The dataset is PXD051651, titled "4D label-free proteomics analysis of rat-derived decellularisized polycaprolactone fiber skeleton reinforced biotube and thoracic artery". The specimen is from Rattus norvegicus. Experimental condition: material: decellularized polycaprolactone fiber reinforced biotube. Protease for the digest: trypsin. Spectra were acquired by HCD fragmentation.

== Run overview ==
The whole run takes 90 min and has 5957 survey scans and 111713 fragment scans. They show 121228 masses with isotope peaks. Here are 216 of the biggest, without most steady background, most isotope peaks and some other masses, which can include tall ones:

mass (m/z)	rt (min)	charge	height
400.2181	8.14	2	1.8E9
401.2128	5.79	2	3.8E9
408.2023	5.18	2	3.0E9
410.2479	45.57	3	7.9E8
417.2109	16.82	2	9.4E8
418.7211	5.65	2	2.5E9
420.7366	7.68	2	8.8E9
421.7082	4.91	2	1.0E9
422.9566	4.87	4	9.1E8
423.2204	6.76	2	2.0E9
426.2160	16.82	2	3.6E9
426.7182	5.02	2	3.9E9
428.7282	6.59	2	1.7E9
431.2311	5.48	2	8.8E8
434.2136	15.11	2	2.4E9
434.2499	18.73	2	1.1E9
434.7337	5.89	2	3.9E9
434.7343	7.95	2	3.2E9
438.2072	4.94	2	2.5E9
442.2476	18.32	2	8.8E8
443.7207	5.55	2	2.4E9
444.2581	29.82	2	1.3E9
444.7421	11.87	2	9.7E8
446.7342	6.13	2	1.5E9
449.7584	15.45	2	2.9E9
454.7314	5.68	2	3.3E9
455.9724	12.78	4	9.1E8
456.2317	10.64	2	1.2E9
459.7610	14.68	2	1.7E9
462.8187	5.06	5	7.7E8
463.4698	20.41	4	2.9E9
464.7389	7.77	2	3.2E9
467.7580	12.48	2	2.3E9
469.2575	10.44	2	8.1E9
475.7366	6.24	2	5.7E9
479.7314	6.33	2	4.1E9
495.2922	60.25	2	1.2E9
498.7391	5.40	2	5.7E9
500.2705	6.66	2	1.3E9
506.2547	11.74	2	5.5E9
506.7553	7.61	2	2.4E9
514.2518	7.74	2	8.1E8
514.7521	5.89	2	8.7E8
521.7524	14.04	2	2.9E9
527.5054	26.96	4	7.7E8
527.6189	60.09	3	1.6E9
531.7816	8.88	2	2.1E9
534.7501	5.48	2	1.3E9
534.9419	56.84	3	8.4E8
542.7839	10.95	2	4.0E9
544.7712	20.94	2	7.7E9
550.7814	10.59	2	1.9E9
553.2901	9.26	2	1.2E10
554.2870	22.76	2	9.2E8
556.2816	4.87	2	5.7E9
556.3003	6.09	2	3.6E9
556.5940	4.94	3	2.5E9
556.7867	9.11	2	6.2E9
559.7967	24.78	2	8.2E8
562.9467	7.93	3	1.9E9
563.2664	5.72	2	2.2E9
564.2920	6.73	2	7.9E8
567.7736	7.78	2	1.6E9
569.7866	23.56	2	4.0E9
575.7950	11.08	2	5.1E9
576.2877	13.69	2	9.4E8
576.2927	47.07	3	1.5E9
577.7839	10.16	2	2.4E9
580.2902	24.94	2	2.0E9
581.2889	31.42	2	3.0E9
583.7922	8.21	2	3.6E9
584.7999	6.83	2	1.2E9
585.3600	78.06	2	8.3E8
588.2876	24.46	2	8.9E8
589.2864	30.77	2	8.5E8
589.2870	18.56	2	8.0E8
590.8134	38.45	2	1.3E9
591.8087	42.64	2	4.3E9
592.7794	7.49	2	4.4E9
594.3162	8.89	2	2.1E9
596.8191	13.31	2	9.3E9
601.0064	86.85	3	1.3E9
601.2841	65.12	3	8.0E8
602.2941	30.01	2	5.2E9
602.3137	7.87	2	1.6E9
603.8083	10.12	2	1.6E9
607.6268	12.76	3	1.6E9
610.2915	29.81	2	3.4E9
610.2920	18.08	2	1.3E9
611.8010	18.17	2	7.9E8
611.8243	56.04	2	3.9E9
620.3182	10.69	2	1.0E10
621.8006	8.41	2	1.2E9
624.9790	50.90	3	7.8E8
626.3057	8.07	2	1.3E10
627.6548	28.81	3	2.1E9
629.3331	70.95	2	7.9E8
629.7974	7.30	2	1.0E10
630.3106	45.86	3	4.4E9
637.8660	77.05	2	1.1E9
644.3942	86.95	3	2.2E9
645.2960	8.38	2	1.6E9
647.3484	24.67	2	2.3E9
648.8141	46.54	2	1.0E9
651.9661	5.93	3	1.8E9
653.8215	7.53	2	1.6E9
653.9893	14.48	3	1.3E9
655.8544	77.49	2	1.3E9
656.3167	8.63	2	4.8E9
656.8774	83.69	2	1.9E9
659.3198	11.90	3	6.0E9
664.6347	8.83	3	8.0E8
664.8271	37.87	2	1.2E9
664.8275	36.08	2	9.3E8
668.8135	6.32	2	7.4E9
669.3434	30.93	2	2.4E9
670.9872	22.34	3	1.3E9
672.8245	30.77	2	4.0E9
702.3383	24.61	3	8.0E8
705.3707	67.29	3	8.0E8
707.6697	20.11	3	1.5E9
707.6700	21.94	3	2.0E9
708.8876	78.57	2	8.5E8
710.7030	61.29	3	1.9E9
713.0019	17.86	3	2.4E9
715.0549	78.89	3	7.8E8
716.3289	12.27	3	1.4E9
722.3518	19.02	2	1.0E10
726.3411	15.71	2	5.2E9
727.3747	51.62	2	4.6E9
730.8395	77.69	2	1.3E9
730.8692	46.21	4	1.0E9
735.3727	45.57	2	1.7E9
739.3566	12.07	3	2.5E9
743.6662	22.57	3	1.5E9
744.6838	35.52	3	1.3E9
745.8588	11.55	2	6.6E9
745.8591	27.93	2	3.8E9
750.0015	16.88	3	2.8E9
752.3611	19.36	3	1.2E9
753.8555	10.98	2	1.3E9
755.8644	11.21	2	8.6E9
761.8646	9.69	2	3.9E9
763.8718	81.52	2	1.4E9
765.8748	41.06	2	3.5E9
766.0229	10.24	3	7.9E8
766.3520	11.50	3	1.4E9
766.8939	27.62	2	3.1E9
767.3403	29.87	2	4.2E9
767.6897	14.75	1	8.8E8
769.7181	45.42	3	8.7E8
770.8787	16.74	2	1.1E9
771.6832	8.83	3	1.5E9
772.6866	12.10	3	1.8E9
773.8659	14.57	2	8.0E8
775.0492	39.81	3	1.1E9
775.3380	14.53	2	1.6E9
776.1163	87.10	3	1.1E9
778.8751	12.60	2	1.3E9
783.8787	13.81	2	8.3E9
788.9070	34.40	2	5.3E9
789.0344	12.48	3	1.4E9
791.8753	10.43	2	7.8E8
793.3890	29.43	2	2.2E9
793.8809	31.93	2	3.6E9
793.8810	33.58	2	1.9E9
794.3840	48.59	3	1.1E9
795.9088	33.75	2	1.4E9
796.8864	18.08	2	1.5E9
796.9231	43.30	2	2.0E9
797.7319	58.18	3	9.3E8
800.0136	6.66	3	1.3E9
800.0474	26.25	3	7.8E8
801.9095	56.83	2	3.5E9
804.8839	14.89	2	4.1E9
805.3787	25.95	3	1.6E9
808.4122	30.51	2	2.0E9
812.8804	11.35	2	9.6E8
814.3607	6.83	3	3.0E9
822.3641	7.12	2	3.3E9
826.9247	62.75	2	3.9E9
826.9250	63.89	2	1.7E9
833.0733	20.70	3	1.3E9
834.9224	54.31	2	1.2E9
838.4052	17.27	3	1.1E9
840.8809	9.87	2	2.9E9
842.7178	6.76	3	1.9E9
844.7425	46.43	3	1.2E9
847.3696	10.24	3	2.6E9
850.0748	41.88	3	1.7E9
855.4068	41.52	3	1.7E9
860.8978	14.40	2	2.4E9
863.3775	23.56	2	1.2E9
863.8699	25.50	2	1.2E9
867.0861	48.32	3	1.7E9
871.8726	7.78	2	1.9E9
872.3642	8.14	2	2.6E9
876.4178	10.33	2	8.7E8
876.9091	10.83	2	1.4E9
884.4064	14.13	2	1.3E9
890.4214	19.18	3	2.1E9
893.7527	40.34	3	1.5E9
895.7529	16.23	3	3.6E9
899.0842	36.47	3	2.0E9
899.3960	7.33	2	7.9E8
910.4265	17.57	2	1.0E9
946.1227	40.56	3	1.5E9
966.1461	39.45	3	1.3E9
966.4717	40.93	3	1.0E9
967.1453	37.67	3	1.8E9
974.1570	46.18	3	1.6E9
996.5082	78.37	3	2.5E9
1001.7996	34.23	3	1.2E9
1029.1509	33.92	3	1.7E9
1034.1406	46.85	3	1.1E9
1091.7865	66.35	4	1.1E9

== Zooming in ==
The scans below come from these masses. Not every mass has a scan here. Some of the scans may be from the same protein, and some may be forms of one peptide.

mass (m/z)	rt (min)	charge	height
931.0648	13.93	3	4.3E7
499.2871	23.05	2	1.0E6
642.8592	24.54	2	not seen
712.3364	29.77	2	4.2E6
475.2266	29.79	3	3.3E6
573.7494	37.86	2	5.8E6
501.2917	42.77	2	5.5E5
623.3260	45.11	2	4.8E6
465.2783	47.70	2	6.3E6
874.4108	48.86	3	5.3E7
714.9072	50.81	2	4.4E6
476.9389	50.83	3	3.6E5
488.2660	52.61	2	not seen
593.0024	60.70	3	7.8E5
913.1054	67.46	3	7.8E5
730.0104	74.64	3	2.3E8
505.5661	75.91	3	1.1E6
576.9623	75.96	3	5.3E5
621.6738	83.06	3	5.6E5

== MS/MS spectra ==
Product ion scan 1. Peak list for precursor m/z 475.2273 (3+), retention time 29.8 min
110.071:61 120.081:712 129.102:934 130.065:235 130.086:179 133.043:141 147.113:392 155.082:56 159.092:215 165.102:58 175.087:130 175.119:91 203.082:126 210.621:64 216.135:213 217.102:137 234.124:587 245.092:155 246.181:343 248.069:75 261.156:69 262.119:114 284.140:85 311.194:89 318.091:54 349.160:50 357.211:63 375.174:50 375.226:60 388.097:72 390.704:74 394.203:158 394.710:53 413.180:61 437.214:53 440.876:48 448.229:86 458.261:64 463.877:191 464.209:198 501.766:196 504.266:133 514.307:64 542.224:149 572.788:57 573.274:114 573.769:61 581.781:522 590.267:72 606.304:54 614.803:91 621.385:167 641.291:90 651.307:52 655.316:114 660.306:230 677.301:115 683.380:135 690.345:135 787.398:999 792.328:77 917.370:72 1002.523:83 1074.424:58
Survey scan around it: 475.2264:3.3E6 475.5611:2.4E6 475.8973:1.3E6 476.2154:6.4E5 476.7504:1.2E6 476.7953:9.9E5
Assignments:
787.40: y6
129.10: y1-H2O
120.08: immonium F
234.12: a2
581.78: y9^2
147.11: y1
246.18: y2
159.09: immonium W
216.14: int SK
501.77: y8^2
130.09: y1-NH3
394.20: y6^2
245.09: b2-NH3
542.22: int PWEE
133.04: immonium C(cam)
690.35: y5
504.27: y4
262.12: b2
655.32: y10^2
641.29: int PWEEV
284.14: int PW
1002.52: y8
248.07: int C[Carbamidomethyl]S
357.21: y3-H2O
413.18: int PWE
375.23: y3
437.21: y10^3
Top candidate: NFC[Carbamidomethyl]SKPWEEVK (very high, 99%)

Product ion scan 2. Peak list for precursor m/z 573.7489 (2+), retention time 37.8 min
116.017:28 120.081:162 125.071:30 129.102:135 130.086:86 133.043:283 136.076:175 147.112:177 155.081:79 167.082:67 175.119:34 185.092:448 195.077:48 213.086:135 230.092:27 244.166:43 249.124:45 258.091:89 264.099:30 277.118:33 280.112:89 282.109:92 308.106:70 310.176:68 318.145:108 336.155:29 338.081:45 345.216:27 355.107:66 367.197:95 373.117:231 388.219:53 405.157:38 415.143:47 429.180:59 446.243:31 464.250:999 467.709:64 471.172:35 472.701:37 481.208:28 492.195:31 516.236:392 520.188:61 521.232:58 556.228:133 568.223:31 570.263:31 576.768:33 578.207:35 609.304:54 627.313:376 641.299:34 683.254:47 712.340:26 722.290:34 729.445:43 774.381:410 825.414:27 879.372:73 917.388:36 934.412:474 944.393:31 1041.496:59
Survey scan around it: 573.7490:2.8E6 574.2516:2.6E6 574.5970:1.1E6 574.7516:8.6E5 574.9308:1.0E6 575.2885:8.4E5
Assignments:
464.25: y4
934.41: y7
185.09: a2
774.38: y6
516.24: y8^2
627.31: y5
133.04: immonium C(cam)
373.12: b3
147.11: y1
136.08: immonium Y
120.08: immonium F
213.09: b2
129.10: y1-H2O
318.15: int YPG
367.20: y3
258.09: int PC[Carbamidomethyl]
280.11: int C[Carbamidomethyl]F-CO
130.09: y1-NH3
155.08: int PG
308.11: int C[Carbamidomethyl]F
310.18: y2
355.11: b3-H2O
467.71: y7^2
520.19: b4
195.08: b2-H2O
683.25: b5
405.16: int PC[Carbamidomethyl]F
917.39: y7-NH3
471.17: int C[Carbamidomethyl]FY
446.24: y4-H2O
568.22: int PC[Carbamidomethyl]FY
481.21: int YPGY
Top candidate: DPC[Carbamidomethyl]FYPGYK (very high, 99%)
Likely also present: FEEFQTDLAAHEER (3+, m/z 574.60): y1 175.12, b2 277.12, y4 570.26, y5 641.30, y6 712.34, y9 1041.50

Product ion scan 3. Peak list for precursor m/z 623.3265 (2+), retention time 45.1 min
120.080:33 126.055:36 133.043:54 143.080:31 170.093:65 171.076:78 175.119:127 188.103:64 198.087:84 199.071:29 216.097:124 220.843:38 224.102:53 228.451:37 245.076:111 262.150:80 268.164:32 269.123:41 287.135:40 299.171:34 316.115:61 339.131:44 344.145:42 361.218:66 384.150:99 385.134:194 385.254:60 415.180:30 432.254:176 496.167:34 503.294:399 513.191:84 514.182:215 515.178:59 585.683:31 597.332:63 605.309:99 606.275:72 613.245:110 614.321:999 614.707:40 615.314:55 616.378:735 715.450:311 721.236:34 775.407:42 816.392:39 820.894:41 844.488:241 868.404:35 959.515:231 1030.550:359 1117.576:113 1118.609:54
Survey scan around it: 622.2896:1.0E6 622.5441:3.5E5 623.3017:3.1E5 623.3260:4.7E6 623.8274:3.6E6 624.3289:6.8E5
Assignments:
614.32: precursor-H2O^2
616.38: y6
503.29: y5
1030.55: y10
715.45: y7
844.49: y8
959.52: y9
514.18: b5-NH3
385.13: b4-NH3
432.25: y4
175.12: y1
216.10: b2
1117.58: y11
245.08: int DE
613.25: b6-NH3
384.15: b4-H2O
198.09: b2-H2O
513.19: b5-H2O
262.15: y2
361.22: y3
188.10: a2
316.12: int ADE
344.15: int DEV
269.12: b3-H2O
287.14: b3
868.40: b9-NH3
143.08: int AA
415.18: int ADEV
199.07: b2-NH3
Top candidate: QSADEVLAAVSR (very high, 99%)

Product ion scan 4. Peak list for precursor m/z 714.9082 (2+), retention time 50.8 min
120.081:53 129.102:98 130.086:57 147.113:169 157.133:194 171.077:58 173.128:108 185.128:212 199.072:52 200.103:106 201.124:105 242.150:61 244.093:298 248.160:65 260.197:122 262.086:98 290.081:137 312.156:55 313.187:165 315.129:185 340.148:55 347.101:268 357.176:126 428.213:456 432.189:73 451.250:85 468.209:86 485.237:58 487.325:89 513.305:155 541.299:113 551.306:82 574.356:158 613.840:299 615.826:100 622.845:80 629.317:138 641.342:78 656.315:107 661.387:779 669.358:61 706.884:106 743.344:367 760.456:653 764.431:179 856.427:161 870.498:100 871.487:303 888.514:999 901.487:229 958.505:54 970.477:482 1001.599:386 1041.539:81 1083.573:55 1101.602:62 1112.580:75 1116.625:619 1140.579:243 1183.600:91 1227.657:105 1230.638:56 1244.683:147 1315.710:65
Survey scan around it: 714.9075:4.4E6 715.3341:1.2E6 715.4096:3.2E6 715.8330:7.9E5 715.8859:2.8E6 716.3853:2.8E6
Assignments:
888.51: y9
661.39: y7
760.46: y8
1116.63: y11
428.21: b4
1001.60: y10
871.49: y9-NH3
613.84: y12-H2O^2
244.09: int QD
185.13: b2
157.13: a2
315.13: int AQD
147.11: y1
313.19: b3
574.36: y6
513.31: a5
1244.68: y12
357.18: int QDI
260.20: y2
541.30: b5
200.10: int AQ
1227.66: y12-NH3
870.50: y9-H2O
129.10: y1-H2O
487.33: y5
622.85: y12^2
1315.71: y13
669.36: b6
242.15: int IQ
485.24: int QDIQ
130.09: y1-NH3
Top candidate: LAQDIQVSSGGILK (very high, 99%)
Likely also present: C[Carbamidomethyl]EGINISGNFYR (2+, m/z 715.33): b2 290.08, b3 347.10, y5 656.32, y6 743.34, y7 856.43, y8 970.48, y10 1140.58

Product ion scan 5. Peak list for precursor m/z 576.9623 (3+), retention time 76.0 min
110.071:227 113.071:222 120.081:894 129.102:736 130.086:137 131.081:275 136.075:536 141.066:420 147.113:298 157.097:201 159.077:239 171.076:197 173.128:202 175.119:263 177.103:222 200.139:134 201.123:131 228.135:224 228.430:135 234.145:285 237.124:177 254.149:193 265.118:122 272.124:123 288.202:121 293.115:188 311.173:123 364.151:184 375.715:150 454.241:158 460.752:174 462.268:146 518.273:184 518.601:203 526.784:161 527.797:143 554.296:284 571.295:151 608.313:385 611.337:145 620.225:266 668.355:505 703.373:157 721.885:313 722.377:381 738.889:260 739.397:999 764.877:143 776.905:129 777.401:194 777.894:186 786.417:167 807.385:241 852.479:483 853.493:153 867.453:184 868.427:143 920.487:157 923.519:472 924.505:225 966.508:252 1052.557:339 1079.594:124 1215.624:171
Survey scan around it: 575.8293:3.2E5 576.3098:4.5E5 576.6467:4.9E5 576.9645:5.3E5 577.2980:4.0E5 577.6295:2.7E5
Assignments:
739.40: y6
136.08: immonium Y
668.36: y5
852.48: y7
923.52: y8
141.07: b2-H2O
608.31: y10^2
722.38: y6-NH3
1052.56: y9
721.89: y13^2
131.08: a2
175.12: y1
159.08: b2
110.07: immonium H
228.14: int GGL
777.40: y14-NH3^2
293.12: int YE
777.89: b15^2
518.27: y9-NH3^2
364.15: int YEA
1215.62: y10
526.78: y9^2
571.30: precursor-NH3^3
462.27: y8^2
611.34: y4
776.91: y14-H2O^2
265.12: int YE-CO
288.20: y2
Top candidate: GTQGGLYEAIAGHWIR (very high, 99%)

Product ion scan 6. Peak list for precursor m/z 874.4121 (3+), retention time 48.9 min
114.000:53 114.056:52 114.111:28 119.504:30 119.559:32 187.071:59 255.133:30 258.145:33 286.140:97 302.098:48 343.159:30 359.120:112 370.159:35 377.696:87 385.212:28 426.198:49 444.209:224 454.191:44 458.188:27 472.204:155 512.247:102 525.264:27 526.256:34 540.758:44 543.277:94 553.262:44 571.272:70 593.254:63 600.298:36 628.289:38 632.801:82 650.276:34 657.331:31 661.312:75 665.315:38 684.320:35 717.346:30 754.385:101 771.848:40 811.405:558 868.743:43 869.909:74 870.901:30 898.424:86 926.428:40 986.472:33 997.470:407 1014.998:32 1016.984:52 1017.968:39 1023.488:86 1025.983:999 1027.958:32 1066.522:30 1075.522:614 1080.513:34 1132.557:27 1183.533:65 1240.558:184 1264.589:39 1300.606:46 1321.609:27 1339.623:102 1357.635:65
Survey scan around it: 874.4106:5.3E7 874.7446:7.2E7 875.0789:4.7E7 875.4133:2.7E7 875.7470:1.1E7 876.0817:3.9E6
Assignments: no ion series assigned
Top candidate: none found

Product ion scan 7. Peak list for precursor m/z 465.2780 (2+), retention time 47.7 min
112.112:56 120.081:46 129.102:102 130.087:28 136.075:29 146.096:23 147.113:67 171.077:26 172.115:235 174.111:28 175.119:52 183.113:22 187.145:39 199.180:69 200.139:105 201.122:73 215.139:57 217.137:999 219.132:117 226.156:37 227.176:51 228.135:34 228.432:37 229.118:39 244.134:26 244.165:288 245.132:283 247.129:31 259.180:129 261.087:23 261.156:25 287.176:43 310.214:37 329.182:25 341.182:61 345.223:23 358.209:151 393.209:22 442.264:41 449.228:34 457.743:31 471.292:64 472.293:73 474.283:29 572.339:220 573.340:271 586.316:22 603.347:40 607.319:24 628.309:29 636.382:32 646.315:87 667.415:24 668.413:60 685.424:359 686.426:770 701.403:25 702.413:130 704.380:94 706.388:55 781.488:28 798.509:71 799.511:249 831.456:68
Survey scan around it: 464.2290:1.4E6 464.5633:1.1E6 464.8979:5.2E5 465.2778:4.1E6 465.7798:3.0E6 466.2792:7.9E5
Assignments:
217.14: a2
685.42: y6
244.17: y2
245.13: b2
200.14: int IN-CO
129.10: y1-H2O
798.51: y7
199.18: int LL-CO
147.11: y1
471.29: y4
341.18: y3-NH3
215.14: int LT
227.18: int LL
442.26: int LTIN
187.15: int LT-CO
226.16: y2-H2O
228.14: int IN
130.09: y1-NH3
781.49: y7-NH3
329.18: int TIN
667.42: y6-H2O
Top candidate: MLLTINPK (very high, 99%)

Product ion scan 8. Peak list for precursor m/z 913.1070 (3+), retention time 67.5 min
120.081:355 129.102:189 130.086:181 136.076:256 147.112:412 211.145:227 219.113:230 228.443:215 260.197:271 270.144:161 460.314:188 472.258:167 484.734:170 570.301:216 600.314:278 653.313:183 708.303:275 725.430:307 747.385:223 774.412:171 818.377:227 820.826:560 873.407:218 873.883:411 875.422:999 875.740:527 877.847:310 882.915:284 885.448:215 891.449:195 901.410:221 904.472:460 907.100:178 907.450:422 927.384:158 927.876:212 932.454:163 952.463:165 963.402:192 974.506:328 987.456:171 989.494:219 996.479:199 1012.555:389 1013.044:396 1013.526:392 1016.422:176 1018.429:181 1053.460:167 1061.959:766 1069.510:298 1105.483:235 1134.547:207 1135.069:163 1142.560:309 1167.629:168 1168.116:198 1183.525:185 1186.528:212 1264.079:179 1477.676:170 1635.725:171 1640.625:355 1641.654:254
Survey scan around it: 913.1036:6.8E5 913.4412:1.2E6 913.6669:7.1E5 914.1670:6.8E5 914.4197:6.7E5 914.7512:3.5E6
Assignments:
147.11: y1
873.88: y15-NH3^2
1013.53: y8
120.08: immonium F
974.51: b8
1142.56: y9
725.43: y6
1069.51: y18^2
600.31: b5
260.20: y2
136.08: immonium Y
818.38: y14^2
211.15: b2
747.39: b6
873.41: y15-H2O^2
885.45: y7
996.48: y8-NH3
129.10: y1-H2O
460.31: y4
653.31: y10^2
130.09: y1-NH3
1264.08: y21^2
907.10: precursor-H2O^3
1635.73: y14
987.46: y17-NH3^2
1477.68: y12
472.26: b4
Top candidate: LPFNQFQVQGTGDYEQC[Carbamidomethyl]HQSILK (very high, 99%)

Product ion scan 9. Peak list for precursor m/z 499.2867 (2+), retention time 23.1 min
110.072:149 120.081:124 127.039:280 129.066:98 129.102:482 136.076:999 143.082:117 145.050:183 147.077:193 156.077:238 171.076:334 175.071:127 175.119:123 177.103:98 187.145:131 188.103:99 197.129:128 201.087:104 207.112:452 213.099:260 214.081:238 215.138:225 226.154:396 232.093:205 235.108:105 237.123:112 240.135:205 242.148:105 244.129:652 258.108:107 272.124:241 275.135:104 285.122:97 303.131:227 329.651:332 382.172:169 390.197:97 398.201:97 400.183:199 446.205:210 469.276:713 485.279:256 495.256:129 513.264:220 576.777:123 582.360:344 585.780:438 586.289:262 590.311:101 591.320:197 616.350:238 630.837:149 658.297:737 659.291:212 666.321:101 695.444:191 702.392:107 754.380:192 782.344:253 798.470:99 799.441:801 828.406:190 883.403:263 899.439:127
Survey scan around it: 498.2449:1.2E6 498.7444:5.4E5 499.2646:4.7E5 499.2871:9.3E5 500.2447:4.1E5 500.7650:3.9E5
Assignments:
469.28: y4
244.13: y2
582.36: y5
214.08: b3-H2O
303.13: b4
232.09: b3
147.08: y1
695.44: y6
175.07: b2
242.15: int GAL
275.14: a4
129.07: y1-H2O
285.12: b4-H2O
398.20: b5-H2O
Top candidate: SSGALLPKPQ (very high, 99%)

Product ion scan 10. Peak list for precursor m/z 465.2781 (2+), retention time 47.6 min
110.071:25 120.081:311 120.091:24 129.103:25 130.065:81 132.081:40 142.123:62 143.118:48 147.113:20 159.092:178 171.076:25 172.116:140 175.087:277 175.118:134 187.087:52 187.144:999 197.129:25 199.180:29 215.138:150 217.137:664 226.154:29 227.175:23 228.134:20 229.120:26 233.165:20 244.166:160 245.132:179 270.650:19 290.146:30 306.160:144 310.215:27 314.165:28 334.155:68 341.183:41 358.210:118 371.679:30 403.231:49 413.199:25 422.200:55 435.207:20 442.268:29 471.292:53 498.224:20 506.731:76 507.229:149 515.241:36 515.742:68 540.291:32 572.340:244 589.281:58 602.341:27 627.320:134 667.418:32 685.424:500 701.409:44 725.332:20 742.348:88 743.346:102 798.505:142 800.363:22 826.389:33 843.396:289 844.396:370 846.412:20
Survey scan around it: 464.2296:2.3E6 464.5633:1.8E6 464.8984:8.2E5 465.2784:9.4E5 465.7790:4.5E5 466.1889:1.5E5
The same precursor as scan 7 and at about the same time. Shared peaks include scan 7's b2, y1, y2, y4, y6 and y7.
Assignments:
217.14: a2
685.42: y6
572.34: b5
245.13: b2
244.17: y2
798.51: y7
358.21: b3
471.29: y4
341.18: y3-NH3
667.42: y6-H2O
226.15: y2-H2O
442.27: int LTIN
129.10: y1-H2O
147.11: y1
Top candidate: MLLTINPK (very high, 99%)

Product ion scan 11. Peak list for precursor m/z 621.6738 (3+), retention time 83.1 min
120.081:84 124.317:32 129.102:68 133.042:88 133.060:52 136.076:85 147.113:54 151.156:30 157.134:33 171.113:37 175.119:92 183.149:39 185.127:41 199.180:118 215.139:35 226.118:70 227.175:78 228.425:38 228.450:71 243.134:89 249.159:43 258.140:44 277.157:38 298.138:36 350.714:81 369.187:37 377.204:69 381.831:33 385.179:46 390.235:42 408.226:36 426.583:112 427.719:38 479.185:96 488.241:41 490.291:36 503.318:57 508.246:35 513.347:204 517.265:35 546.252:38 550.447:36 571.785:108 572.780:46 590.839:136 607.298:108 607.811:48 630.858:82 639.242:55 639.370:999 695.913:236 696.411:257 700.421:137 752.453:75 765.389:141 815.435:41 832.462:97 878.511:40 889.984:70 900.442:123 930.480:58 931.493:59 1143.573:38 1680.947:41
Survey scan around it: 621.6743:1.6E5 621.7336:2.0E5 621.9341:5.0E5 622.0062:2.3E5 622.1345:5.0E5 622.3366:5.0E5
Assignments:
700.42: y6
199.18: a2
136.08: immonium Y
350.71: y6^2
227.18: b2
377.20: y3
129.10: y1-H2O
930.48: y8
503.32: b4
147.11: y1
258.14: y2-H2O
390.24: b3
815.44: y7
408.23: y7^2
490.29: y4
Top candidate: LLYLLESTDDPIITEK (very high, 99%)

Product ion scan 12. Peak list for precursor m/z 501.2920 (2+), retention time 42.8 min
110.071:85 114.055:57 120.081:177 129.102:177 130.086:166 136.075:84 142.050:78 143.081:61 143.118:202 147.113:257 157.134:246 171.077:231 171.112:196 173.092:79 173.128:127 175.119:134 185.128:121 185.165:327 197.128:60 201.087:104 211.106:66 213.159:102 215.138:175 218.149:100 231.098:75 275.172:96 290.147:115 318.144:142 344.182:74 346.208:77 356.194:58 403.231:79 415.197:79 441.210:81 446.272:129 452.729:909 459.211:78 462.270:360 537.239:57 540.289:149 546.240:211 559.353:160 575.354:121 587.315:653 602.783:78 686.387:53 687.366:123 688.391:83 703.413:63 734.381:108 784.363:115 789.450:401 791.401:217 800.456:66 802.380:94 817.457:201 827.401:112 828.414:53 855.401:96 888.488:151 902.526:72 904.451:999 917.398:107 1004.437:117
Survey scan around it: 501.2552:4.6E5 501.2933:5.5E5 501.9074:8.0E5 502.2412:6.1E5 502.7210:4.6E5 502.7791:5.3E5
Assignments:
462.27: y4
147.11: y1
157.13: a2
817.46: y7
120.08: immonium F
129.10: y1-H2O
130.09: y1-NH3
888.49: y8
575.35: y5
185.13: b2
218.15: y2
703.41: y6
686.39: y6-NH3
Top candidate: LANQLPFAK (very high, 99%)
Likely also present: VAELSSDDFHLDR (3+, m/z 501.91): b2 171.11, y1 175.12, y2 290.15, y3 403.23, y4 540.29, y6 802.38, y8 1004.44

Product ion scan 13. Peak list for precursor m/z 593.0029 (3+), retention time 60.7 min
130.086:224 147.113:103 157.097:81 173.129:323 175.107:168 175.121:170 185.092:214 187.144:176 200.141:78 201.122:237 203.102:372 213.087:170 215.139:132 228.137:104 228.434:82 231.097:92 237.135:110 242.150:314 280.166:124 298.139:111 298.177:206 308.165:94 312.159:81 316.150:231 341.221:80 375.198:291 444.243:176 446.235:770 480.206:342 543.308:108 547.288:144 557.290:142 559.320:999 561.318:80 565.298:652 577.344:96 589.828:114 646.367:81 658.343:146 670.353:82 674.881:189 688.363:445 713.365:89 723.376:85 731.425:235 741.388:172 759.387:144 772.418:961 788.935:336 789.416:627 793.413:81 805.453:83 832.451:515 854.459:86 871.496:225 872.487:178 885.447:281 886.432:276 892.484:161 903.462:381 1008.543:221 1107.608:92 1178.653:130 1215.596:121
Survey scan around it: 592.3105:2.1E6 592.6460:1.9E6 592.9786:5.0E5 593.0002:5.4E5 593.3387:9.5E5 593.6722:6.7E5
Assignments:
772.42: y7
832.45: y16^2
788.94: y15^2
173.13: a2
242.15: int GLA
201.12: b2
731.43: y14^2
316.15: b3
871.50: y8
130.09: y1-NH3
1008.54: y9
674.88: y13^2
658.34: y6-NH3
759.39: b15^2
1178.65: y11
589.83: y11^2
298.14: b3-H2O
147.11: y1
1107.61: y10
854.46: y8-NH3
646.37: y12^2
Top candidate: ISDLGLAVHVPEGQTIK (high, 90%)
Likely also present: TTLQVDTLNTELAAER (3+, m/z 592.31): b2 203.10, y3 375.20, b4 444.24, y4 446.24, b5 543.31, y5 559.32, y6 688.36

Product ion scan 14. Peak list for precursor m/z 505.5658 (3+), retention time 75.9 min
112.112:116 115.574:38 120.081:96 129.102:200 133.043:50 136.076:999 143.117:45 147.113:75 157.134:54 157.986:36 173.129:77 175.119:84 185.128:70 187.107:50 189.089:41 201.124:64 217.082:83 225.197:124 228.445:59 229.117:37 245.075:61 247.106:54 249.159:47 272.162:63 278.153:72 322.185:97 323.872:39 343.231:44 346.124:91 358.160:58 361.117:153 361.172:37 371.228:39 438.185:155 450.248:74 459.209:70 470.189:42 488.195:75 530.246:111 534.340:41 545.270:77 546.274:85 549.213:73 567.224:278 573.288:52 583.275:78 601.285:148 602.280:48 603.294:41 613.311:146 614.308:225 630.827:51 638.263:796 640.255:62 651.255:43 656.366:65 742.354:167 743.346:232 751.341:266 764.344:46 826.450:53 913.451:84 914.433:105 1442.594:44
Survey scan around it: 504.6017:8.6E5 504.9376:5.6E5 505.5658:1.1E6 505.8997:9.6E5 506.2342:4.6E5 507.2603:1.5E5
Assignments:
136.08: immonium Y
638.26: y5
567.22: y4
751.34: y6
129.10: y1-H2O
438.19: y3
361.12: int AEC[Carbamidomethyl]
601.29: b6
530.25: b5
346.12: b3
217.08: b2
583.28: b6-H2O
147.11: y1
549.21: y4-H2O
278.15: y2
459.21: b4
185.13: int IA
245.08: int DE
358.16: int DEI
157.13: int IA-CO
573.29: a6
133.04: immonium C(cam)
764.34: b7
189.09: a2
Top candidate: TDEIAAYLAEC[Carbamidomethyl]MK (very high, 99%)
Likely also present: VTGLVEGLEYQFR (3+, m/z 504.27): y1 175.12, b2 201.12, y2 322.19, b4 371.23, y3 450.25, y4 613.31, b7 656.37, y5 742.35

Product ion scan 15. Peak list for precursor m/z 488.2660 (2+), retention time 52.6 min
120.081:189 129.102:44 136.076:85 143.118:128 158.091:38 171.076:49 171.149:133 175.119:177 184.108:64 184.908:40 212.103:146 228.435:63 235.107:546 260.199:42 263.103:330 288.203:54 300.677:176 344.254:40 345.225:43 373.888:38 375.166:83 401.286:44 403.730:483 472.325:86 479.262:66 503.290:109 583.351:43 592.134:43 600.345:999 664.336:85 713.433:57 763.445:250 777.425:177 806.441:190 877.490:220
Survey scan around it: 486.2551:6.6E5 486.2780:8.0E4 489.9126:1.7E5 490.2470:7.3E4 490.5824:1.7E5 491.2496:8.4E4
Assignments:
600.35: y5
235.11: a2
263.10: b2
120.08: immonium F
175.12: y1
300.68: y5^2
503.29: y4
479.26: precursor-H2O^2
713.43: y6
288.20: y2
158.09: y1-NH3
Top candidate: DFLPSQLR (very high, 98%)

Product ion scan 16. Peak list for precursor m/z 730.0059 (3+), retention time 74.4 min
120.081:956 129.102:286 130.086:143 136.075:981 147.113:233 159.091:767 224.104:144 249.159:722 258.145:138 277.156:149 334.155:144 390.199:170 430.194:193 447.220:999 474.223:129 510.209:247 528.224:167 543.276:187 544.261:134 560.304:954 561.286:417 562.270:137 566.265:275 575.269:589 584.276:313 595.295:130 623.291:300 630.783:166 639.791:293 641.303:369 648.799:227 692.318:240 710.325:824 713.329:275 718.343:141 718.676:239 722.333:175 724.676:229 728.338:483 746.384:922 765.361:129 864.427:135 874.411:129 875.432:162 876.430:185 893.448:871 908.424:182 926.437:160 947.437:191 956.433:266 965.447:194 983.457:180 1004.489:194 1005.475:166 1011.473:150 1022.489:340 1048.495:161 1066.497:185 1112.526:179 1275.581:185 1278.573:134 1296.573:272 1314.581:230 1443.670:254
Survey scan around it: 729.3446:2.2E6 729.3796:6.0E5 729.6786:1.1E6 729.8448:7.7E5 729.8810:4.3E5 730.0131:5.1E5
Assignments:
136.08: immonium Y
120.08: immonium F
249.16: a2
623.29: y5-NH3
129.10: y1-H2O
956.43: y16^2
692.32: b12-H2O^2
147.11: y1
648.80: b11-H2O^2
947.44: y16-H2O^2
1275.58: y10
1112.53: y9
1011.47: y8
277.16: b2
130.09: y1-NH3
874.41: y7
Top candidate: LYGTDYTVYTHSFLC[Carbamidomethyl]YGK (high, 90%)

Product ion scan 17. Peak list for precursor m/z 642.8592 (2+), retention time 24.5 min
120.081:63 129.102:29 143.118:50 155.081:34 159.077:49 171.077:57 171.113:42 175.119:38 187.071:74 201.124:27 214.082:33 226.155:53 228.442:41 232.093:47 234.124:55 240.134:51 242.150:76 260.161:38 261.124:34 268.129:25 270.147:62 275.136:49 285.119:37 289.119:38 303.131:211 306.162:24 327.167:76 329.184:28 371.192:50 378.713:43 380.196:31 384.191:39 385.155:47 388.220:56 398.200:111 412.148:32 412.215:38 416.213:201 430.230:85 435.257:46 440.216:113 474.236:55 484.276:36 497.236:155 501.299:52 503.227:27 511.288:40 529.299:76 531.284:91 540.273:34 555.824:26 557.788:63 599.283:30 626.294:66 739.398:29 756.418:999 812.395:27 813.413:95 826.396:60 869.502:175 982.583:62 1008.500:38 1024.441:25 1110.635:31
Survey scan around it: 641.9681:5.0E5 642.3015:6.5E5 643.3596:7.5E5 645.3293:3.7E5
Against scan 9, this peptide measures about 287.14 Da heavier. Shared peaks include scan 9's b3 and b4. Moved by the same mass: scan 9's y4 to 756.42 (y6 here), y5 to 869.50 (y7 here), y6 to 982.58 (y8 here).
Assignments:
756.42: y6
303.13: b4
416.21: b5
869.50: y7
398.20: b5-H2O
242.15: int GAL
529.30: b6
982.58: y8
388.22: a5
226.16: int PK
501.30: a6
275.14: a4
232.09: b3
435.26: y7^2
378.71: y6^2
511.29: b6-H2O
175.12: y1
285.12: b4-H2O
214.08: b3-H2O
1110.64: y10
739.40: y6-NH3
329.18: int SGAL
555.82: y10^2
306.16: y2
Top candidate: SSGALLPKPQMR (very high, 99%)

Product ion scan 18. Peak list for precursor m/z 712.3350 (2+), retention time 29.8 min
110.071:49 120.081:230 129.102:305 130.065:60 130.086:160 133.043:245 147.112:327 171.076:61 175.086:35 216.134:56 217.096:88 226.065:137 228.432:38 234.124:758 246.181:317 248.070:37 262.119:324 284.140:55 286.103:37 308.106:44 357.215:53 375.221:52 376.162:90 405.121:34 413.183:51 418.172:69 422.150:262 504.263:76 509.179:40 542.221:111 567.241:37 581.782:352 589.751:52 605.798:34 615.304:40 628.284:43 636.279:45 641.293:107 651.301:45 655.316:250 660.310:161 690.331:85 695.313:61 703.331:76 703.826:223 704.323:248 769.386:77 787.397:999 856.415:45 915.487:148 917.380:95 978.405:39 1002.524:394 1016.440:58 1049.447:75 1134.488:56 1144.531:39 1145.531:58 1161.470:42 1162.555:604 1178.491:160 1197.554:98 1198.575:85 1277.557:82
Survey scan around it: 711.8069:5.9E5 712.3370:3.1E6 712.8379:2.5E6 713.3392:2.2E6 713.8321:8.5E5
The same neutral mass as scan 1, at another charge and at about the same time. The peaks in common include scan 1's y1, y2, y3, y4, y6, y8, y9^2 and y10^2.
Assignments:
787.40: y6
234.12: a2
1162.56: y9
1002.52: y8
581.78: y9^2
147.11: y1
262.12: b2
246.18: y2
129.10: y1-H2O
422.15: b3
655.32: y10^2
704.32: precursor-NH3^2 13C
133.04: immonium C(cam)
120.08: immonium F
703.83: precursor-NH3^2
130.09: y1-NH3
1178.49: b9
915.49: y7
542.22: int PWEE
641.29: int PWEEV
376.16: int C[Carbamidomethyl]SK
1277.56: b10
769.39: y6-H2O
504.26: y4
703.33: precursor-H2O^2
1049.45: b8
1145.53: y9-NH3
216.13: int SK
284.14: int PW
357.22: y3-H2O
375.22: y3
589.75: b9^2
413.18: int PWE
308.11: int FC[Carbamidomethyl]
1161.47: b9-NH3
509.18: b4
1144.53: y9-H2O
248.07: int C[Carbamidomethyl]S
405.12: b3-NH3
Top candidate: NFC[Carbamidomethyl]SKPWEEVK (very high, 99%)

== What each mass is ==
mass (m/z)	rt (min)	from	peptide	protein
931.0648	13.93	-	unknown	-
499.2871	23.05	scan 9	SSGALLPKPQ	Cox6c2 (or a close relative)
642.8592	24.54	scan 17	SSGALLPKPQMR	Cox6c2
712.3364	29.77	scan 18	NFC[Carbamidomethyl]SKPWEEVK	Entpd1
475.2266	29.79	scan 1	NFC[Carbamidomethyl]SKPWEEVK	Entpd1
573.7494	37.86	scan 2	DPC[Carbamidomethyl]FYPGYK	Entpd1
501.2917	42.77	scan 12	LANQLPFAK	Armc10
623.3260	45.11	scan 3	QSADEVLAAVSR	Entpd1
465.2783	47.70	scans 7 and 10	MLLTINPK	Mt-nd4
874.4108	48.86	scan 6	unknown	-
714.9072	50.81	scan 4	LAQDIQVSSGGILK	Entpd1
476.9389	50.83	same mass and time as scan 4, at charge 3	LAQDIQVSSGGILK	Entpd1
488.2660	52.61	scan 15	DFLPSQLR	P3h3
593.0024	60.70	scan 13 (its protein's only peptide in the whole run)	ISDLGLAVHVPEGQTIK	Gprk6 (rests on one peptide)
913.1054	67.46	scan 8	LPFNQFQVQGTGDYEQC[Carbamidomethyl]HQSILK	Entpd1
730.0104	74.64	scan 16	LYGTDYTVYTHSFLC[Carbamidomethyl]YGK	Entpd1
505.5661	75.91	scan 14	TDEIAAYLAEC[Carbamidomethyl]MK	Entpd1
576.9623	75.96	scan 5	GTQGGLYEAIAGHWIR	P3h3
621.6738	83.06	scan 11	LLYLLESTDDPIITEK	Armc10

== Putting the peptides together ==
- Scans 1, 2, 3, 4, 8, 14, 16 and 18: 7 peptides of Ectonucleoside triphosphate diphosphohydrolase 1 (Entpd1, P97687). These scans cover residues 98-110, 143-154, 240-257, 265-287, 308-330 and 389-399 of its 511 residues.
- Scans 5 and 15: 2 peptides of procollagen-proline 3-dioxygenase (P3h3, A0AA76ENW5). These scans cover residues 271-286 and 310-317 of its 735 residues.
- Scans 9 and 17: 2 peptides of Cytochrome c oxidase subunit 6C-2 (Cox6c2, P11951). These scans cover residues 2-13 of its 76 residues. 1 of the peptides could also come from a close relative.
- Scans 11 and 12: 2 peptides of Armadillo repeat-containing protein 10 (Armc10, B1WBW4). These scans cover residues 64-79 and 260-268 of its 306 residues.